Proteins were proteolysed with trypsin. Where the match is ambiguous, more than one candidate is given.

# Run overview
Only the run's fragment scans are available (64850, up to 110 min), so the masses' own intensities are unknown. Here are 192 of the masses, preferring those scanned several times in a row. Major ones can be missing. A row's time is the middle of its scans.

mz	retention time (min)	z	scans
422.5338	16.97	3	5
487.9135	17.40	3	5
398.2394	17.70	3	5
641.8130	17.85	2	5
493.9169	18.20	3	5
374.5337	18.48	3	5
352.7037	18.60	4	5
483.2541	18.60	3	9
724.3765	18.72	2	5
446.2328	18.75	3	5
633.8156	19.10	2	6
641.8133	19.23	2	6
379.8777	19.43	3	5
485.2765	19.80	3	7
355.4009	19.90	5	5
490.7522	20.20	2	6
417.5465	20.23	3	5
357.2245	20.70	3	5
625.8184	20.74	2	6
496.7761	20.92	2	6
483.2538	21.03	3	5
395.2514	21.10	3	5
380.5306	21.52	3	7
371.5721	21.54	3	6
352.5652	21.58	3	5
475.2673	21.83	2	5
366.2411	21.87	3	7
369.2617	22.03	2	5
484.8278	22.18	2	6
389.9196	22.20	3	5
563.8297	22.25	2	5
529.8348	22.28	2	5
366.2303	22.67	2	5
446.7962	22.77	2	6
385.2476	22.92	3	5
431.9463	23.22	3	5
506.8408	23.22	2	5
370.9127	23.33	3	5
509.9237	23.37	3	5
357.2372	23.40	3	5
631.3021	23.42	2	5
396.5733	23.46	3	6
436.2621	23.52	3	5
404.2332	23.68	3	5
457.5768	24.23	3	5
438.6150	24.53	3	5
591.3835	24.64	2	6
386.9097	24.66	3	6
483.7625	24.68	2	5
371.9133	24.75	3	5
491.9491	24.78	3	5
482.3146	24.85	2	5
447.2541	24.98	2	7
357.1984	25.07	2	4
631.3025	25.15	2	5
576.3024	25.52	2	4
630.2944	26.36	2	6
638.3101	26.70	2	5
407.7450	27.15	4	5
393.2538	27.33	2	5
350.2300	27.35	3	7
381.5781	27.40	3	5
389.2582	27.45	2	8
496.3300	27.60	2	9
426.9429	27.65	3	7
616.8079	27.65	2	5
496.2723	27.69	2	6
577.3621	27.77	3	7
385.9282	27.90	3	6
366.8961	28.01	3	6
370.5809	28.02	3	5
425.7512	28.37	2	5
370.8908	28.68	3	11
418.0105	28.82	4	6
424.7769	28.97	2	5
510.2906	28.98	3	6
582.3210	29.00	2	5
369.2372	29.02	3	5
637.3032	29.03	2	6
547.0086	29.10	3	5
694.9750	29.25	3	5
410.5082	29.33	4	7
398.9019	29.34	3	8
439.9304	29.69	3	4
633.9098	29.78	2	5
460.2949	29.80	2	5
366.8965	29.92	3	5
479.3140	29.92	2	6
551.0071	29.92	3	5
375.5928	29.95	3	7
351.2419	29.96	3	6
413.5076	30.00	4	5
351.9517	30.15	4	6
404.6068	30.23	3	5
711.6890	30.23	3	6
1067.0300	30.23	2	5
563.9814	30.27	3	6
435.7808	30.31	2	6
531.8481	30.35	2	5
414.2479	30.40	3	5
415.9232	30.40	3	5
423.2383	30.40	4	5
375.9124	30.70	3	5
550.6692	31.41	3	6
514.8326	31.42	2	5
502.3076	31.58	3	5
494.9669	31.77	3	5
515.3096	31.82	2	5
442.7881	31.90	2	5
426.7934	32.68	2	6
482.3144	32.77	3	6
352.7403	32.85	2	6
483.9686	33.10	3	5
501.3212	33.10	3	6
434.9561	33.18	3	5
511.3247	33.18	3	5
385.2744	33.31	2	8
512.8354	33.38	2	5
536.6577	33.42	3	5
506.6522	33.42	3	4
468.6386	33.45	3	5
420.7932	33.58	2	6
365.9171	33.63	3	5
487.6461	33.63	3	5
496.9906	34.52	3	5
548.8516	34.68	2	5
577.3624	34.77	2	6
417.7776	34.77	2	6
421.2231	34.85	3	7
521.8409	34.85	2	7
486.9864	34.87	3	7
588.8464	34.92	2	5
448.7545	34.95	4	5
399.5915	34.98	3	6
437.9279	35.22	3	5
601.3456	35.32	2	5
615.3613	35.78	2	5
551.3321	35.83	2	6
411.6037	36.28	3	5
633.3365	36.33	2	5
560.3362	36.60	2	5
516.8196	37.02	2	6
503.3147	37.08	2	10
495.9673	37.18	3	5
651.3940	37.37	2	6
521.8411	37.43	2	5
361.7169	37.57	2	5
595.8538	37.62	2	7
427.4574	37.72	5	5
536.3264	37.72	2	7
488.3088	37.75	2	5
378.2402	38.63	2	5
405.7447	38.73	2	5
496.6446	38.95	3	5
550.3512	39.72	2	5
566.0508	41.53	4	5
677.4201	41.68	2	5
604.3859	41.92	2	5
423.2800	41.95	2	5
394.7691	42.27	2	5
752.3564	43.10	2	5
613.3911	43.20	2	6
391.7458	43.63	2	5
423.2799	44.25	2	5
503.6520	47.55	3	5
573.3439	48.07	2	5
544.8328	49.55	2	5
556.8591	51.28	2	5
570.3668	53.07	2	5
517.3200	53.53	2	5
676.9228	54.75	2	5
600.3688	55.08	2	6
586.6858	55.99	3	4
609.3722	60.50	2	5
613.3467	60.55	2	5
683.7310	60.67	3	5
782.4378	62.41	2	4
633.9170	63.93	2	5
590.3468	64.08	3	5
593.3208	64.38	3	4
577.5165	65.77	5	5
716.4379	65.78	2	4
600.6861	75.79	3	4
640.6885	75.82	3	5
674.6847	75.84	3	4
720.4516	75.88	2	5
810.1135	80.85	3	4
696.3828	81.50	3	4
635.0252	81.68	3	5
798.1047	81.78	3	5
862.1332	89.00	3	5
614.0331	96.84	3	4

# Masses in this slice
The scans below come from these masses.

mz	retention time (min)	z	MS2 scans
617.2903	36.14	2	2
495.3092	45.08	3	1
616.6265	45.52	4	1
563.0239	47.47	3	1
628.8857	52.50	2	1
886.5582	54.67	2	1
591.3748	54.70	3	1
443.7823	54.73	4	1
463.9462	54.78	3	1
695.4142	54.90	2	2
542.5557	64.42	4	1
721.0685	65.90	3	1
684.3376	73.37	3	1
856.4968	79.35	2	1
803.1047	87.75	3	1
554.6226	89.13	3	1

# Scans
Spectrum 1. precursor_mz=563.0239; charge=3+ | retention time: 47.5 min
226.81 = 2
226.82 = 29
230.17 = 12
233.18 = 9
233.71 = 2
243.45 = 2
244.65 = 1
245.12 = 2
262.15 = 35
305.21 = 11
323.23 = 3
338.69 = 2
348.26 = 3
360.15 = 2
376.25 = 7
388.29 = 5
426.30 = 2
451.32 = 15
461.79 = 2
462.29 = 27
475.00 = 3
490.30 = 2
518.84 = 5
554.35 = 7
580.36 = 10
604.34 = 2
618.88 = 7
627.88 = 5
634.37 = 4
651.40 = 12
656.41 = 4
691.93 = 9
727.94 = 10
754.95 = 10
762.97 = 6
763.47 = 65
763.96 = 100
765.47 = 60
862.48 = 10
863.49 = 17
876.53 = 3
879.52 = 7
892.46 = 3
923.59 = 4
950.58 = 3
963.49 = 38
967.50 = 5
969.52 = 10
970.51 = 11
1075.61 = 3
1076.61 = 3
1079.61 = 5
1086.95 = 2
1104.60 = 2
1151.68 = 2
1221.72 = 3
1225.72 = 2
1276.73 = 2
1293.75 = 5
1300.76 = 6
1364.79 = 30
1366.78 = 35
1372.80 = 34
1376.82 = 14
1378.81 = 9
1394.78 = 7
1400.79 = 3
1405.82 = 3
Sequence: (tmtpro)-AK(tmtpro)DLAEK(tmtpro)
Conf.: high
Fragment assignments:
b3 2+: 462.29
y1: 451.32
y3: 651.40
whole tag: 305.21
y2: 580.36
y5-NH3: 862.48
b5 2+: 554.35
b6 2+: 618.88
b1: 376.25
y5: 879.52
b4 2+: 518.84
b3: 923.59
y3-NH3: 634.37
y6 2+: 656.41
a1: 348.26

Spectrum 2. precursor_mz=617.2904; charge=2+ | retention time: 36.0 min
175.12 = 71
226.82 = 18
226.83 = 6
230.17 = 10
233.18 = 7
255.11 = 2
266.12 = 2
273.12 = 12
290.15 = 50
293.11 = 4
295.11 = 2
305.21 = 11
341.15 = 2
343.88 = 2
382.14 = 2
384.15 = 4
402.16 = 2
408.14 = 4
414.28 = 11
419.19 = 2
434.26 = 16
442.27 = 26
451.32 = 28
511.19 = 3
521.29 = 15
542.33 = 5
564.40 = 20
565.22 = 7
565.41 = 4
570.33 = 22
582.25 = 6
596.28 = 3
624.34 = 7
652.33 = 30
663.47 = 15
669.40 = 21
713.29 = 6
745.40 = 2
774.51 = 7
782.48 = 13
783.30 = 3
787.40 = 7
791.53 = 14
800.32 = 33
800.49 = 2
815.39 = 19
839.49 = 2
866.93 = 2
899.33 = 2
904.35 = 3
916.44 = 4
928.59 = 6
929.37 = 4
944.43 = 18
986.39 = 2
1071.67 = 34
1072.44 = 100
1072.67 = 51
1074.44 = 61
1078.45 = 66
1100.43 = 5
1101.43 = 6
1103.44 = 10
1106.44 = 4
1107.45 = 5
Sequence: (tmtpro)-ESMYEDR
Conf.: high
Fragment assignments:
y1: 175.12
y2: 290.15
y6: 800.32
b3: 652.33
b4: 815.39
b5: 944.43
b1: 434.26
b2: 521.29
y2-NH3: 273.12
whole tag: 305.21
a3: 624.34
y4-NH3: 565.22
a4: 787.40
y5: 713.29
y4: 582.25
a5: 916.44
internal YED: 408.14
y6-NH3: 783.30
internal SMYE: 511.19
y3-NH3: 402.16
internal SMY: 382.14
y3: 419.19

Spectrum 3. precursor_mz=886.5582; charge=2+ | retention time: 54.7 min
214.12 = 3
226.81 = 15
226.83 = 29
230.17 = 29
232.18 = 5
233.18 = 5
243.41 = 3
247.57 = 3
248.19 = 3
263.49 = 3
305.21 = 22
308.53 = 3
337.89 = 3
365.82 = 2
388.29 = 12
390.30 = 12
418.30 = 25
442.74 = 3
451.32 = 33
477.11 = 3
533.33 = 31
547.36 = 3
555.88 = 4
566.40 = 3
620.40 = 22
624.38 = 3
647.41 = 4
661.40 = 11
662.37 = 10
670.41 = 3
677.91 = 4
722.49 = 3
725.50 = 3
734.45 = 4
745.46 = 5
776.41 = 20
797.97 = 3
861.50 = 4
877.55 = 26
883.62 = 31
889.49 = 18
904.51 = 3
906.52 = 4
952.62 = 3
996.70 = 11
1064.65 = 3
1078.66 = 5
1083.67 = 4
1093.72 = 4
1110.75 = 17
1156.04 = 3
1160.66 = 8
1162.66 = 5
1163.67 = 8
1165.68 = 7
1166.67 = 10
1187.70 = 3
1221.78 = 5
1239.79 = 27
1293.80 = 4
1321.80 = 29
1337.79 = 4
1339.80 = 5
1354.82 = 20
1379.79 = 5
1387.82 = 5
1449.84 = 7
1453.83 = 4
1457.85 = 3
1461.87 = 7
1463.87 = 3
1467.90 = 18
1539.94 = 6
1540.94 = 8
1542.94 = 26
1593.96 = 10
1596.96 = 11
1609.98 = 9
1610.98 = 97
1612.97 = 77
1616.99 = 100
Sequence: (tmtpro)-LDENLK(tmtpro)K(tmtpro)
Conf.: high
Fragment assignments:
y1: 451.32
b2: 533.33
y2: 883.62
b6: 1321.80
y5: 1239.79
precursor-H2O 2+: 877.55
b1: 418.30
whole tag: 305.21
y5 2+: 620.40
b4: 776.41
y6: 1354.82
b5: 889.49
y4: 1110.75
a1: 390.30
y3: 996.70
b6 2+: 661.40
b3: 662.37
y5-H2O: 1221.78
y4-NH3: 1093.72
a5: 861.50
y4 2+: 555.88
a6: 1293.80
y6 2+: 677.91
y6-NH3: 1337.79
y4-NH3 2+: 547.36

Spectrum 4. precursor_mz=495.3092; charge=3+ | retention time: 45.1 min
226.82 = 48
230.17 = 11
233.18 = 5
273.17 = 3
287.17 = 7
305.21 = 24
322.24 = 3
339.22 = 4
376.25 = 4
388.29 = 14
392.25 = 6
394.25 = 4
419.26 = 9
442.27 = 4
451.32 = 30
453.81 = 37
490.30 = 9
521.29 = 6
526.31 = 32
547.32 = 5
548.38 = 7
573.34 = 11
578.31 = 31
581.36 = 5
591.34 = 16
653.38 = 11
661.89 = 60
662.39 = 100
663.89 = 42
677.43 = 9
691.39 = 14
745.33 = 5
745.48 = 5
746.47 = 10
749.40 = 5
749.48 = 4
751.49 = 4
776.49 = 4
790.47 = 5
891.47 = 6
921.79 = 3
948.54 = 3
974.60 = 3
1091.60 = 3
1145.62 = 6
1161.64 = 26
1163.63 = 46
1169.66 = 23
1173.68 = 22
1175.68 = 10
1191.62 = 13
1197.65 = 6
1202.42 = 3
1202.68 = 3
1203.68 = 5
Sequence: (tmtpro)-ASDLVSRK(tmtpro)
Conf.: fairly high
Fragment assignments:
y5 2+: 453.81
b3: 578.31
y1: 451.32
whole tag: 305.21
b4: 691.39
y3-NH3: 677.43
b5: 790.47
y3-NH3 2+: 339.22
y4-NH3: 776.49
b1: 376.25

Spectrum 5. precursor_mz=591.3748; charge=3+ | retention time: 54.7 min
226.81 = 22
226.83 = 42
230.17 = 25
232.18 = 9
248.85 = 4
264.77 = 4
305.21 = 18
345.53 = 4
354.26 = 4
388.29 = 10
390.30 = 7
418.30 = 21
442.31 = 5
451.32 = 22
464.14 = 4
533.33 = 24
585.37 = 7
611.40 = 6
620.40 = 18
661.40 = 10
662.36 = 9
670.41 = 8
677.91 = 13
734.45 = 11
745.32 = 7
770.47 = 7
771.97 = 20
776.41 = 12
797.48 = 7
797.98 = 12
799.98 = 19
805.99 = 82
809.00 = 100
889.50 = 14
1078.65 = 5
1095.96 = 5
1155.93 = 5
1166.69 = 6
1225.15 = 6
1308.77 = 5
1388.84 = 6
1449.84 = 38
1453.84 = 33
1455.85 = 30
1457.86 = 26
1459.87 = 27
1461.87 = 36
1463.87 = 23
The same neutral mass as scan 3, in a different charge state and at about the same time. Shared peaks include that scan's b2, b3, b4, b5, b6 2+, y1, y5 2+ and y6 2+.
Sequence: (tmtpro)-LDENLK(tmtpro)K(tmtpro)
Conf.: high
Fragment assignments:
b2: 533.33
y1: 451.32
b1: 418.30
y5 2+: 620.40
whole tag: 305.21
b5: 889.50
y6 2+: 677.91
b4: 776.41
b6 2+: 661.40
b3: 662.36
a1: 390.30
precursor-H2O 3+: 585.37
y5-H2O 2+: 611.40
y2 2+: 442.31

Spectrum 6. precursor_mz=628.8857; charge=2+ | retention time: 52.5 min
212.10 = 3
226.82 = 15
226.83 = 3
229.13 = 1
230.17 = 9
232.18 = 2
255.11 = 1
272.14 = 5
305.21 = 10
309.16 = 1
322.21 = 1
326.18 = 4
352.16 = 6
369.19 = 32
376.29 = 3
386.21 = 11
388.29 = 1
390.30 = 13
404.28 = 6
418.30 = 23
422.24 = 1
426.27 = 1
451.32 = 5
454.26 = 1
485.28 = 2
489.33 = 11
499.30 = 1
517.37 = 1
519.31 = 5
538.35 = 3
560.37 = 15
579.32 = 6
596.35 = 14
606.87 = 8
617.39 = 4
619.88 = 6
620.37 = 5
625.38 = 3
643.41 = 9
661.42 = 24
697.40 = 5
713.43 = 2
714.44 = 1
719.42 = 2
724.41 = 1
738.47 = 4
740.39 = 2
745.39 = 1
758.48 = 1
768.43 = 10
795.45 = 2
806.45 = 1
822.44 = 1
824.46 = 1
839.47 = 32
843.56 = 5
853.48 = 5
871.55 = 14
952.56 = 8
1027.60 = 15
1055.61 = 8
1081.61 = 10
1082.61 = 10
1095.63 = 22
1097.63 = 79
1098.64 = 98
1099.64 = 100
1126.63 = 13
Sequence: (tmtpro)-IAATPLPNR
Conf.: high
Fragment assignments:
y3-NH3: 369.19
y8: 839.47
b4: 661.42
b1: 418.30
b3: 560.37
y5: 596.35
b6: 871.55
a1: 390.30
y3: 386.21
b2: 489.33
y7: 768.43
whole tag: 305.21
b4-H2O: 643.41
y5-NH3: 579.32
precursor-H2O 2+: 619.88
precursor-NH3 2+: 620.37
a6: 843.56
y6: 697.40
y2-NH3: 272.14
y8-NH3: 822.44
internal PLPN: 422.24
b5: 758.48
y4: 499.30

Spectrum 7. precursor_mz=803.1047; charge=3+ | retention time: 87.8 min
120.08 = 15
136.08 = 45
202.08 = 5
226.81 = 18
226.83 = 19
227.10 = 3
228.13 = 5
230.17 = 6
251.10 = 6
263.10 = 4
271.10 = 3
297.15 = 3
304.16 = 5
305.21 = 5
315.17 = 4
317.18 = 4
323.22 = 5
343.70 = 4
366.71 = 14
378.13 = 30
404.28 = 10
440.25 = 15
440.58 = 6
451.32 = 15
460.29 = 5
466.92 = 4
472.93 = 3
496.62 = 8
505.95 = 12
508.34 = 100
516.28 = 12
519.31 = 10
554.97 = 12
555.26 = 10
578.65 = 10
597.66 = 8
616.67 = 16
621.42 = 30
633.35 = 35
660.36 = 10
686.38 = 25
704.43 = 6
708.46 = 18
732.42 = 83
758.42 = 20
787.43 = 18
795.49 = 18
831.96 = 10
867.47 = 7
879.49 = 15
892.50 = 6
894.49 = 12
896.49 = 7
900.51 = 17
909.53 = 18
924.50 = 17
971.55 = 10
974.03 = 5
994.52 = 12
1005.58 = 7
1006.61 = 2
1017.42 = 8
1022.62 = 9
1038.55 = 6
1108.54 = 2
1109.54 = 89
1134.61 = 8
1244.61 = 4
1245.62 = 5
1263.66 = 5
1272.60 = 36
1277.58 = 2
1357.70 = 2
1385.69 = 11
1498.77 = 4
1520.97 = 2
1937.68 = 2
Sequence: (tmtpro)-VDNVFDDYILNSSIGK(tmtpro)
Conf.: high
Fragment assignments:
y2: 508.34
b7: 1109.54
b4: 732.42
imm. Y: 136.08
b8: 1272.60
b3: 633.35
internal FDD: 378.13
y3: 621.42
y4: 708.46
y5: 795.49
y6: 909.53
b5: 879.49
imm. F: 120.08
y1: 451.32
b6: 994.52
b9: 1385.69
b2: 519.31
b1: 404.28
y7: 1022.62
y7-NH3: 1005.58
a4: 704.43
y6-NH3: 892.50
internal LN: 228.13
internal NS: 202.08
whole tag: 305.21
a8: 1244.61
internal LNS: 315.17
internal FD: 263.10
b10: 1498.77
internal LNS-H2O: 297.15

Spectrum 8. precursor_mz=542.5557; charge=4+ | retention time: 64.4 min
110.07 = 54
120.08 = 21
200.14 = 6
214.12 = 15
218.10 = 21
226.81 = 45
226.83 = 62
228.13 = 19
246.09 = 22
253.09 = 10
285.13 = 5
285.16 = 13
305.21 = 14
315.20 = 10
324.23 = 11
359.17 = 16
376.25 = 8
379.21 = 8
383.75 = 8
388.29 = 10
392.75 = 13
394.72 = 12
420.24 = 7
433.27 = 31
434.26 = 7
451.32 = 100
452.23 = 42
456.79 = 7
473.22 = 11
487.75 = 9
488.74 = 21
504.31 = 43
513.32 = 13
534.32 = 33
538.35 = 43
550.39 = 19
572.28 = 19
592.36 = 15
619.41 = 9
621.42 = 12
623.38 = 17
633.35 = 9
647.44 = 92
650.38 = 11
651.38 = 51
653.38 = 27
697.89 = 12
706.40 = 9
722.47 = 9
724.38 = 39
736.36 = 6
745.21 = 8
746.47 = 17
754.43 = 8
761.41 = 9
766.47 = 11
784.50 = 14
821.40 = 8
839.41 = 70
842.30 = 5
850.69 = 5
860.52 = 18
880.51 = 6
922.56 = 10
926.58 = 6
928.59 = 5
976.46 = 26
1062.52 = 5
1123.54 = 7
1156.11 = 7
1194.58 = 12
Sequence: NMINVALNNGTLQHPVK(tmtpro)
Conf.: high
Fragment assignments:
y1: 451.32
y3: 647.44
imm. H: 110.07
b2: 246.09
a2: 218.10
b5: 572.28
y2: 550.39
b3: 359.17
y8 2+: 592.36
whole tag: 305.21
y4: 784.50
internal NVA: 285.16
y4 2+: 392.75
y6 2+: 513.32
y10-NH3 2+: 697.89
y3 2+: 324.23
b4: 473.22
y10 2+: 706.40
y11-NH3 2+: 754.43
internal LQH: 379.21
y5 2+: 456.79

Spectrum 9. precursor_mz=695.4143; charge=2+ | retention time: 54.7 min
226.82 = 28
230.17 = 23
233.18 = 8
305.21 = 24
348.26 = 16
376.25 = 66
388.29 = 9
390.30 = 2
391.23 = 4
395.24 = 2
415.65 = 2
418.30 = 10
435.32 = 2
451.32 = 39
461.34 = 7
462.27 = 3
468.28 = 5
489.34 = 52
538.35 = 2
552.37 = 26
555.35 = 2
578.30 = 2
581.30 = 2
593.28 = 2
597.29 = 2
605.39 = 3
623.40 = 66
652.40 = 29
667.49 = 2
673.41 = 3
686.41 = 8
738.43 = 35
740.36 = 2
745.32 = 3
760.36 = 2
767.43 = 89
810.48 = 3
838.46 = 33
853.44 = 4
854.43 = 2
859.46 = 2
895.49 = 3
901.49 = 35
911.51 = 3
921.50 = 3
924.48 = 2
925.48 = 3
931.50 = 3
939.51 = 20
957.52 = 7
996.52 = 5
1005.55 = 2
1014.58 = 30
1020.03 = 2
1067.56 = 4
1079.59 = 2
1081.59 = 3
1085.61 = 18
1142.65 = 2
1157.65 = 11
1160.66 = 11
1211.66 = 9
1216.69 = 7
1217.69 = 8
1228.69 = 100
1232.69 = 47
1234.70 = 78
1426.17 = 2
Sequence: (tmtpro)-ALYDATK(tmtpro)
Conf.: high
Fragment assignments:
b4: 767.43
y3: 623.40
b1: 376.25
b2: 489.34
y1: 451.32
y5: 901.49
y4: 738.43
b5: 838.46
y6: 1014.58
b3: 652.40
y2: 552.37
whole tag: 305.21
b6: 939.51
a1: 348.26
precursor-H2O 2+: 686.41
a2: 461.34
b6-H2O: 921.50
y3-H2O: 605.39
a6: 911.51

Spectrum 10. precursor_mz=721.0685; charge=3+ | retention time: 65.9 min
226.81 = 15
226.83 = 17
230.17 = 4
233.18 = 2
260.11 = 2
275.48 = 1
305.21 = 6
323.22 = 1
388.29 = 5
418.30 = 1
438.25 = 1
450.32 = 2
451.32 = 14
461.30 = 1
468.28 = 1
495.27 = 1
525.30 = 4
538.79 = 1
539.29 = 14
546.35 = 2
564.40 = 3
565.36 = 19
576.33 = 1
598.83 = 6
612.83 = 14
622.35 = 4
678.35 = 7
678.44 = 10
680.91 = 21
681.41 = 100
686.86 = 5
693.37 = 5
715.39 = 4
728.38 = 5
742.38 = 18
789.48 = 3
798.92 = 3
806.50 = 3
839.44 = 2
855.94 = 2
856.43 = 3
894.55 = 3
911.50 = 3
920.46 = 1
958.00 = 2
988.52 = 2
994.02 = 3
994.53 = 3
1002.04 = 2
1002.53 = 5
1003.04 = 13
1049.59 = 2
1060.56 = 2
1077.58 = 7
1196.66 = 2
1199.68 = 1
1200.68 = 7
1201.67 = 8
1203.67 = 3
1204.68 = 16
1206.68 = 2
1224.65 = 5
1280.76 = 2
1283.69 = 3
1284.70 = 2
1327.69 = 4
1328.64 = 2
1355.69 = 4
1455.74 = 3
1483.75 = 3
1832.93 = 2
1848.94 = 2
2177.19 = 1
Sequence: (tmtpro)-RETLSGEFMQINK(tmtpro)
Conf.: high
Fragment assignments:
y2: 565.36
b10 2+: 742.38
b8 2+: 612.83
b7 2+: 539.29
y1: 451.32
y3: 678.44
b9 2+: 678.35
b7: 1077.58
whole tag: 305.21
b8: 1224.65
a9: 1327.69
b9: 1355.69
precursor-NH3 3+: 715.39
b10: 1483.75
y4-NH3: 789.48
y4: 806.50
b11 2+: 798.92
a7: 1049.59
a8: 1196.66
b7-NH3: 1060.56
b12 2+: 855.94

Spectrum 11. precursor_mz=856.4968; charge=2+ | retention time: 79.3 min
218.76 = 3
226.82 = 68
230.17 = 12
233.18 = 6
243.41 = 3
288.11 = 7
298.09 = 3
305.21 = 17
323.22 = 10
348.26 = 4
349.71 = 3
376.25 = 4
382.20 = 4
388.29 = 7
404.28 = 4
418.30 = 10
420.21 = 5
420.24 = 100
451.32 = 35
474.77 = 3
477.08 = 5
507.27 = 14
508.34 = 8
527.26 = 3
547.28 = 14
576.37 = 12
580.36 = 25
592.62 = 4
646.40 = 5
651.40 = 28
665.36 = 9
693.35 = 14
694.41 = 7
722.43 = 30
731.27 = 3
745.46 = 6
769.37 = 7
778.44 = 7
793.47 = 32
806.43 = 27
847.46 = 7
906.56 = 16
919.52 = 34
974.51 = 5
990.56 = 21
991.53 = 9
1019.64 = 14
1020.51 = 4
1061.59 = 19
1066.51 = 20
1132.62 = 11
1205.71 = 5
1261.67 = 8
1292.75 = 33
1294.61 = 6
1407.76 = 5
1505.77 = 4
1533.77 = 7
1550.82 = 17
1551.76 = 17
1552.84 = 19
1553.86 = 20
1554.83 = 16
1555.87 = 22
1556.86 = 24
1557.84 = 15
Sequence: (tmtpro)-N(deam)SWLLAAAEK(tmtpro)
Conf.: high
Fragment assignments:
b1: 420.24
y1: 451.32
b5: 919.52
y9: 1292.75
y5: 793.47
y4: 722.43
y3: 651.40
b4: 806.43
y2: 580.36
b6: 990.56
b7: 1061.59
whole tag: 305.21
y6: 906.56
b3: 693.35
b2: 507.27
y7: 1019.64
b8: 1132.62
a3: 665.36
b9: 1261.67
a4: 778.44
y8: 1205.71

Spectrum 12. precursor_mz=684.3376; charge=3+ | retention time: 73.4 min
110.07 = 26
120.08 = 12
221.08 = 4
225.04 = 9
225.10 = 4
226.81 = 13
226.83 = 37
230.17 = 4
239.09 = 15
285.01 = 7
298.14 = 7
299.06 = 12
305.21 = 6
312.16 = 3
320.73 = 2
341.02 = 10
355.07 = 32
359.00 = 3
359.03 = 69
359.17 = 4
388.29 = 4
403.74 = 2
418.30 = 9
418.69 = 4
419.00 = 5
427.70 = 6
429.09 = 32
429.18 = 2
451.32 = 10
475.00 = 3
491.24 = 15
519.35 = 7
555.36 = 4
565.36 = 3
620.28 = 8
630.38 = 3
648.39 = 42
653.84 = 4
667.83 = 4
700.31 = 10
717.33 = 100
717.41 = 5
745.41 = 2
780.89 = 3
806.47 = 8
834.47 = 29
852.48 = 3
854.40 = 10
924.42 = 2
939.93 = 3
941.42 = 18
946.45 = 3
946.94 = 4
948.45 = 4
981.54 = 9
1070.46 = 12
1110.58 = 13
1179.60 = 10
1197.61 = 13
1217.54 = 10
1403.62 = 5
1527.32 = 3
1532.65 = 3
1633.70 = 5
Sequence: (tmtpro)-LTEWFESHPEAMNR
Conf.: high
Fragment assignments:
y6: 717.33
b3: 648.39
b4: 834.47
imm. H: 110.07
y8: 941.42
y4: 491.24
b7: 1197.61
b6: 1110.58
y9: 1070.46
imm. F: 120.08
y7: 854.40
y10: 1217.54
y6-NH3: 700.31
b7-H2O: 1179.60
b5: 981.54
b1: 418.30
y5: 620.28
a4: 806.47
b2: 519.35
internal PEA: 298.14
whole tag: 305.21
y7 2+: 427.70
y13: 1633.70
y11: 1403.62
y7-H2O 2+: 418.69
y6 2+: 359.17
b8 2+: 667.83
internal SH: 225.10
b10 2+: 780.89
b3-H2O: 630.38
y12: 1532.65
internal PEAM: 429.18

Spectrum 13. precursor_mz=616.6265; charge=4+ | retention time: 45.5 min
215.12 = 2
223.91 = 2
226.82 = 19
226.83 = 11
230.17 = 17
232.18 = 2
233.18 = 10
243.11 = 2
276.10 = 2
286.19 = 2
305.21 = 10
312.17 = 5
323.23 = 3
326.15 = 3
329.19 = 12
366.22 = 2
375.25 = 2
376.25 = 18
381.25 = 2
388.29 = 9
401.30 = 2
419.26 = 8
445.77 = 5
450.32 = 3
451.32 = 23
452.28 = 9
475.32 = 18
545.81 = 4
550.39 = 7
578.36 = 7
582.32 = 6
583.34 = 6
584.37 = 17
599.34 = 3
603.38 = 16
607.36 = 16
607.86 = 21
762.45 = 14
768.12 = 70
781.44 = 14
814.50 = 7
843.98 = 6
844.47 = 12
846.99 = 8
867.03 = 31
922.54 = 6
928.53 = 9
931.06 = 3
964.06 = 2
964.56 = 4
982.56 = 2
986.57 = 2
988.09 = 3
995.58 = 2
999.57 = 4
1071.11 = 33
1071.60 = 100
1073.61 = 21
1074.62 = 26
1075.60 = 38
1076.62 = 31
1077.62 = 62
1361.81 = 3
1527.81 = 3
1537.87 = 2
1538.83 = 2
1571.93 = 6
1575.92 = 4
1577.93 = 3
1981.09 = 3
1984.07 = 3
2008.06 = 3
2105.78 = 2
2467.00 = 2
Sequence: (tmtpro)-AVQQPIK(tmtpro)AEEK(tmtpro)PGR
Conf.: high
Fragment assignments:
y10 2+: 867.03
b2: 475.32
b1: 376.25
b3: 603.38
y3: 329.19
whole tag: 305.21
y10 3+: 578.36
y11-NH3 2+: 922.54
y5 2+: 445.77
y3-NH3: 312.17
y7 2+: 545.81
y11 2+: 931.06
y4 2+: 381.25
y12-NH3 2+: 986.57
y2-NH3: 215.12

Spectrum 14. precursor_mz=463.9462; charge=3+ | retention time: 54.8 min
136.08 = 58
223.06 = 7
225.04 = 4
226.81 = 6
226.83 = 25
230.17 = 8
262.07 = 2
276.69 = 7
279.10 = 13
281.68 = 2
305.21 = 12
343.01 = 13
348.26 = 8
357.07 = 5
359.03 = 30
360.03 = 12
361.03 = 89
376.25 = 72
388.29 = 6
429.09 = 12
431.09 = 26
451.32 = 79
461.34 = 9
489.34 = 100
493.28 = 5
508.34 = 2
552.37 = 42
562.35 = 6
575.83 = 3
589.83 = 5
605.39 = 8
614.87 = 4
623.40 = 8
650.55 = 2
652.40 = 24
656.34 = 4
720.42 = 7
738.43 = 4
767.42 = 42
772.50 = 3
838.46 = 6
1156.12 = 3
The same neutral mass as scan 9, in a different charge state and at about the same time. Recurring here: that scan's b2, b3, b4, b5, y1, y2, y3 and y4.
Sequence: (tmtpro)-ALYDATK(tmtpro)
Conf.: high
Fragment assignments:
b2: 489.34
y1: 451.32
b1: 376.25
imm. Y: 136.08
y2: 552.37
b4: 767.42
b3: 652.40
internal YD: 279.10
whole tag: 305.21
a2: 461.34
y3: 623.40
a1: 348.26
y3-H2O: 605.39
y4-H2O: 720.42
y2 2+: 276.69
b5: 838.46
y4: 738.43

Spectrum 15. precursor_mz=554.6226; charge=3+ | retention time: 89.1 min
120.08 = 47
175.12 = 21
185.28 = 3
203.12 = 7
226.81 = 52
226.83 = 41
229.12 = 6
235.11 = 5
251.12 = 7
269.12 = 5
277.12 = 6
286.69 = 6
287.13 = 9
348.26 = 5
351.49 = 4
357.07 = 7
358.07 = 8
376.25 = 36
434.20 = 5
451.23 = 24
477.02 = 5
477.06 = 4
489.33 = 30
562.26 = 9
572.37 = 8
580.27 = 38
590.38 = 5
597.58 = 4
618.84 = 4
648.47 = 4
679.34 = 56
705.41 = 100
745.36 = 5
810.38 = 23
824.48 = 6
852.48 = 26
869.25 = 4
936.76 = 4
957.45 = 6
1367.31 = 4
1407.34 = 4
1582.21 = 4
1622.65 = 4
Sequence: (tmtpro)-ALTDFMVEFER
Conf.: high
Fragment assignments:
b4: 705.41
y5: 679.34
imm. F: 120.08
y4: 580.27
b1: 376.25
b2: 489.33
b5: 852.48
y3: 451.23
y6: 810.38
y1: 175.12
y4-H2O: 562.26
y2-NH3: 287.13
b3-H2O: 572.37
a5: 824.48
internal VE: 229.12
internal EF: 277.12
y7: 957.45
a1: 348.26
y3-NH3: 434.20
b3: 590.38

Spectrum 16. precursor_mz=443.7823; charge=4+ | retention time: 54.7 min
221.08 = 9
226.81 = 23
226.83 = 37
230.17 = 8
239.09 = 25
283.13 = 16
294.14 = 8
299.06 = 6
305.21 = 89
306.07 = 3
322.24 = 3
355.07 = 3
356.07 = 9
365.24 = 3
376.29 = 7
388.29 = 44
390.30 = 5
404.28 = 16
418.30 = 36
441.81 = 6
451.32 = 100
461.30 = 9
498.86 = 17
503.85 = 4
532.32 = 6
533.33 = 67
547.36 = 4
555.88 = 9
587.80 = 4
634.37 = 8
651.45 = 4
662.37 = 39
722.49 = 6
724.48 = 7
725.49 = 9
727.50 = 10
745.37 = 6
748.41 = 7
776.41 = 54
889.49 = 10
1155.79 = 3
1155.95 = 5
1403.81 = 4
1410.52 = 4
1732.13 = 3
The same neutral mass as scan 3, at another charge and at about the same time. Shared peaks include scan 3's b1, b2, b3, b4, b5, y1 and y4 2+.
Sequence: (tmtpro)-LDENLK(tmtpro)K(tmtpro)
Conf.: high
Fragment assignments:
y1: 451.32
whole tag: 305.21
b2: 533.33
b4: 776.41
b3: 662.37
b1: 418.30
y3 2+: 498.86
b5: 889.49
y4 2+: 555.88
a3: 634.37
a4: 748.41
a1: 390.30
y4-NH3 2+: 547.36

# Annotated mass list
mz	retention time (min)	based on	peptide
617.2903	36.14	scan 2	(tmtpro)-ESMYEDR
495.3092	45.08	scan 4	(tmtpro)-ASDLVSRK(tmtpro)
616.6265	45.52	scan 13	(tmtpro)-AVQQPIK(tmtpro)AEEK(tmtpro)PGR
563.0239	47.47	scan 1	(tmtpro)-AK(tmtpro)DLAEK(tmtpro)
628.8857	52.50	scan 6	(tmtpro)-IAATPLPNR
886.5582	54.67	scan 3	(tmtpro)-LDENLK(tmtpro)K(tmtpro)
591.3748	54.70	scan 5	(tmtpro)-LDENLK(tmtpro)K(tmtpro)
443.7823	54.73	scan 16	(tmtpro)-LDENLK(tmtpro)K(tmtpro)
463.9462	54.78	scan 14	(tmtpro)-ALYDATK(tmtpro)
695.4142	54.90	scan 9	(tmtpro)-ALYDATK(tmtpro)
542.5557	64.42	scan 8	NMINVALNNGTLQHPVK(tmtpro)
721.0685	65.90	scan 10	(tmtpro)-RETLSGEFMQINK(tmtpro)
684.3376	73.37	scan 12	(tmtpro)-LTEWFESHPEAMNR
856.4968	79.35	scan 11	(tmtpro)-N(deam)SWLLAAAEK(tmtpro)
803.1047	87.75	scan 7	(tmtpro)-VDNVFDDYILNSSIGK(tmtpro)
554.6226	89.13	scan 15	(tmtpro)-ALTDFMVEFER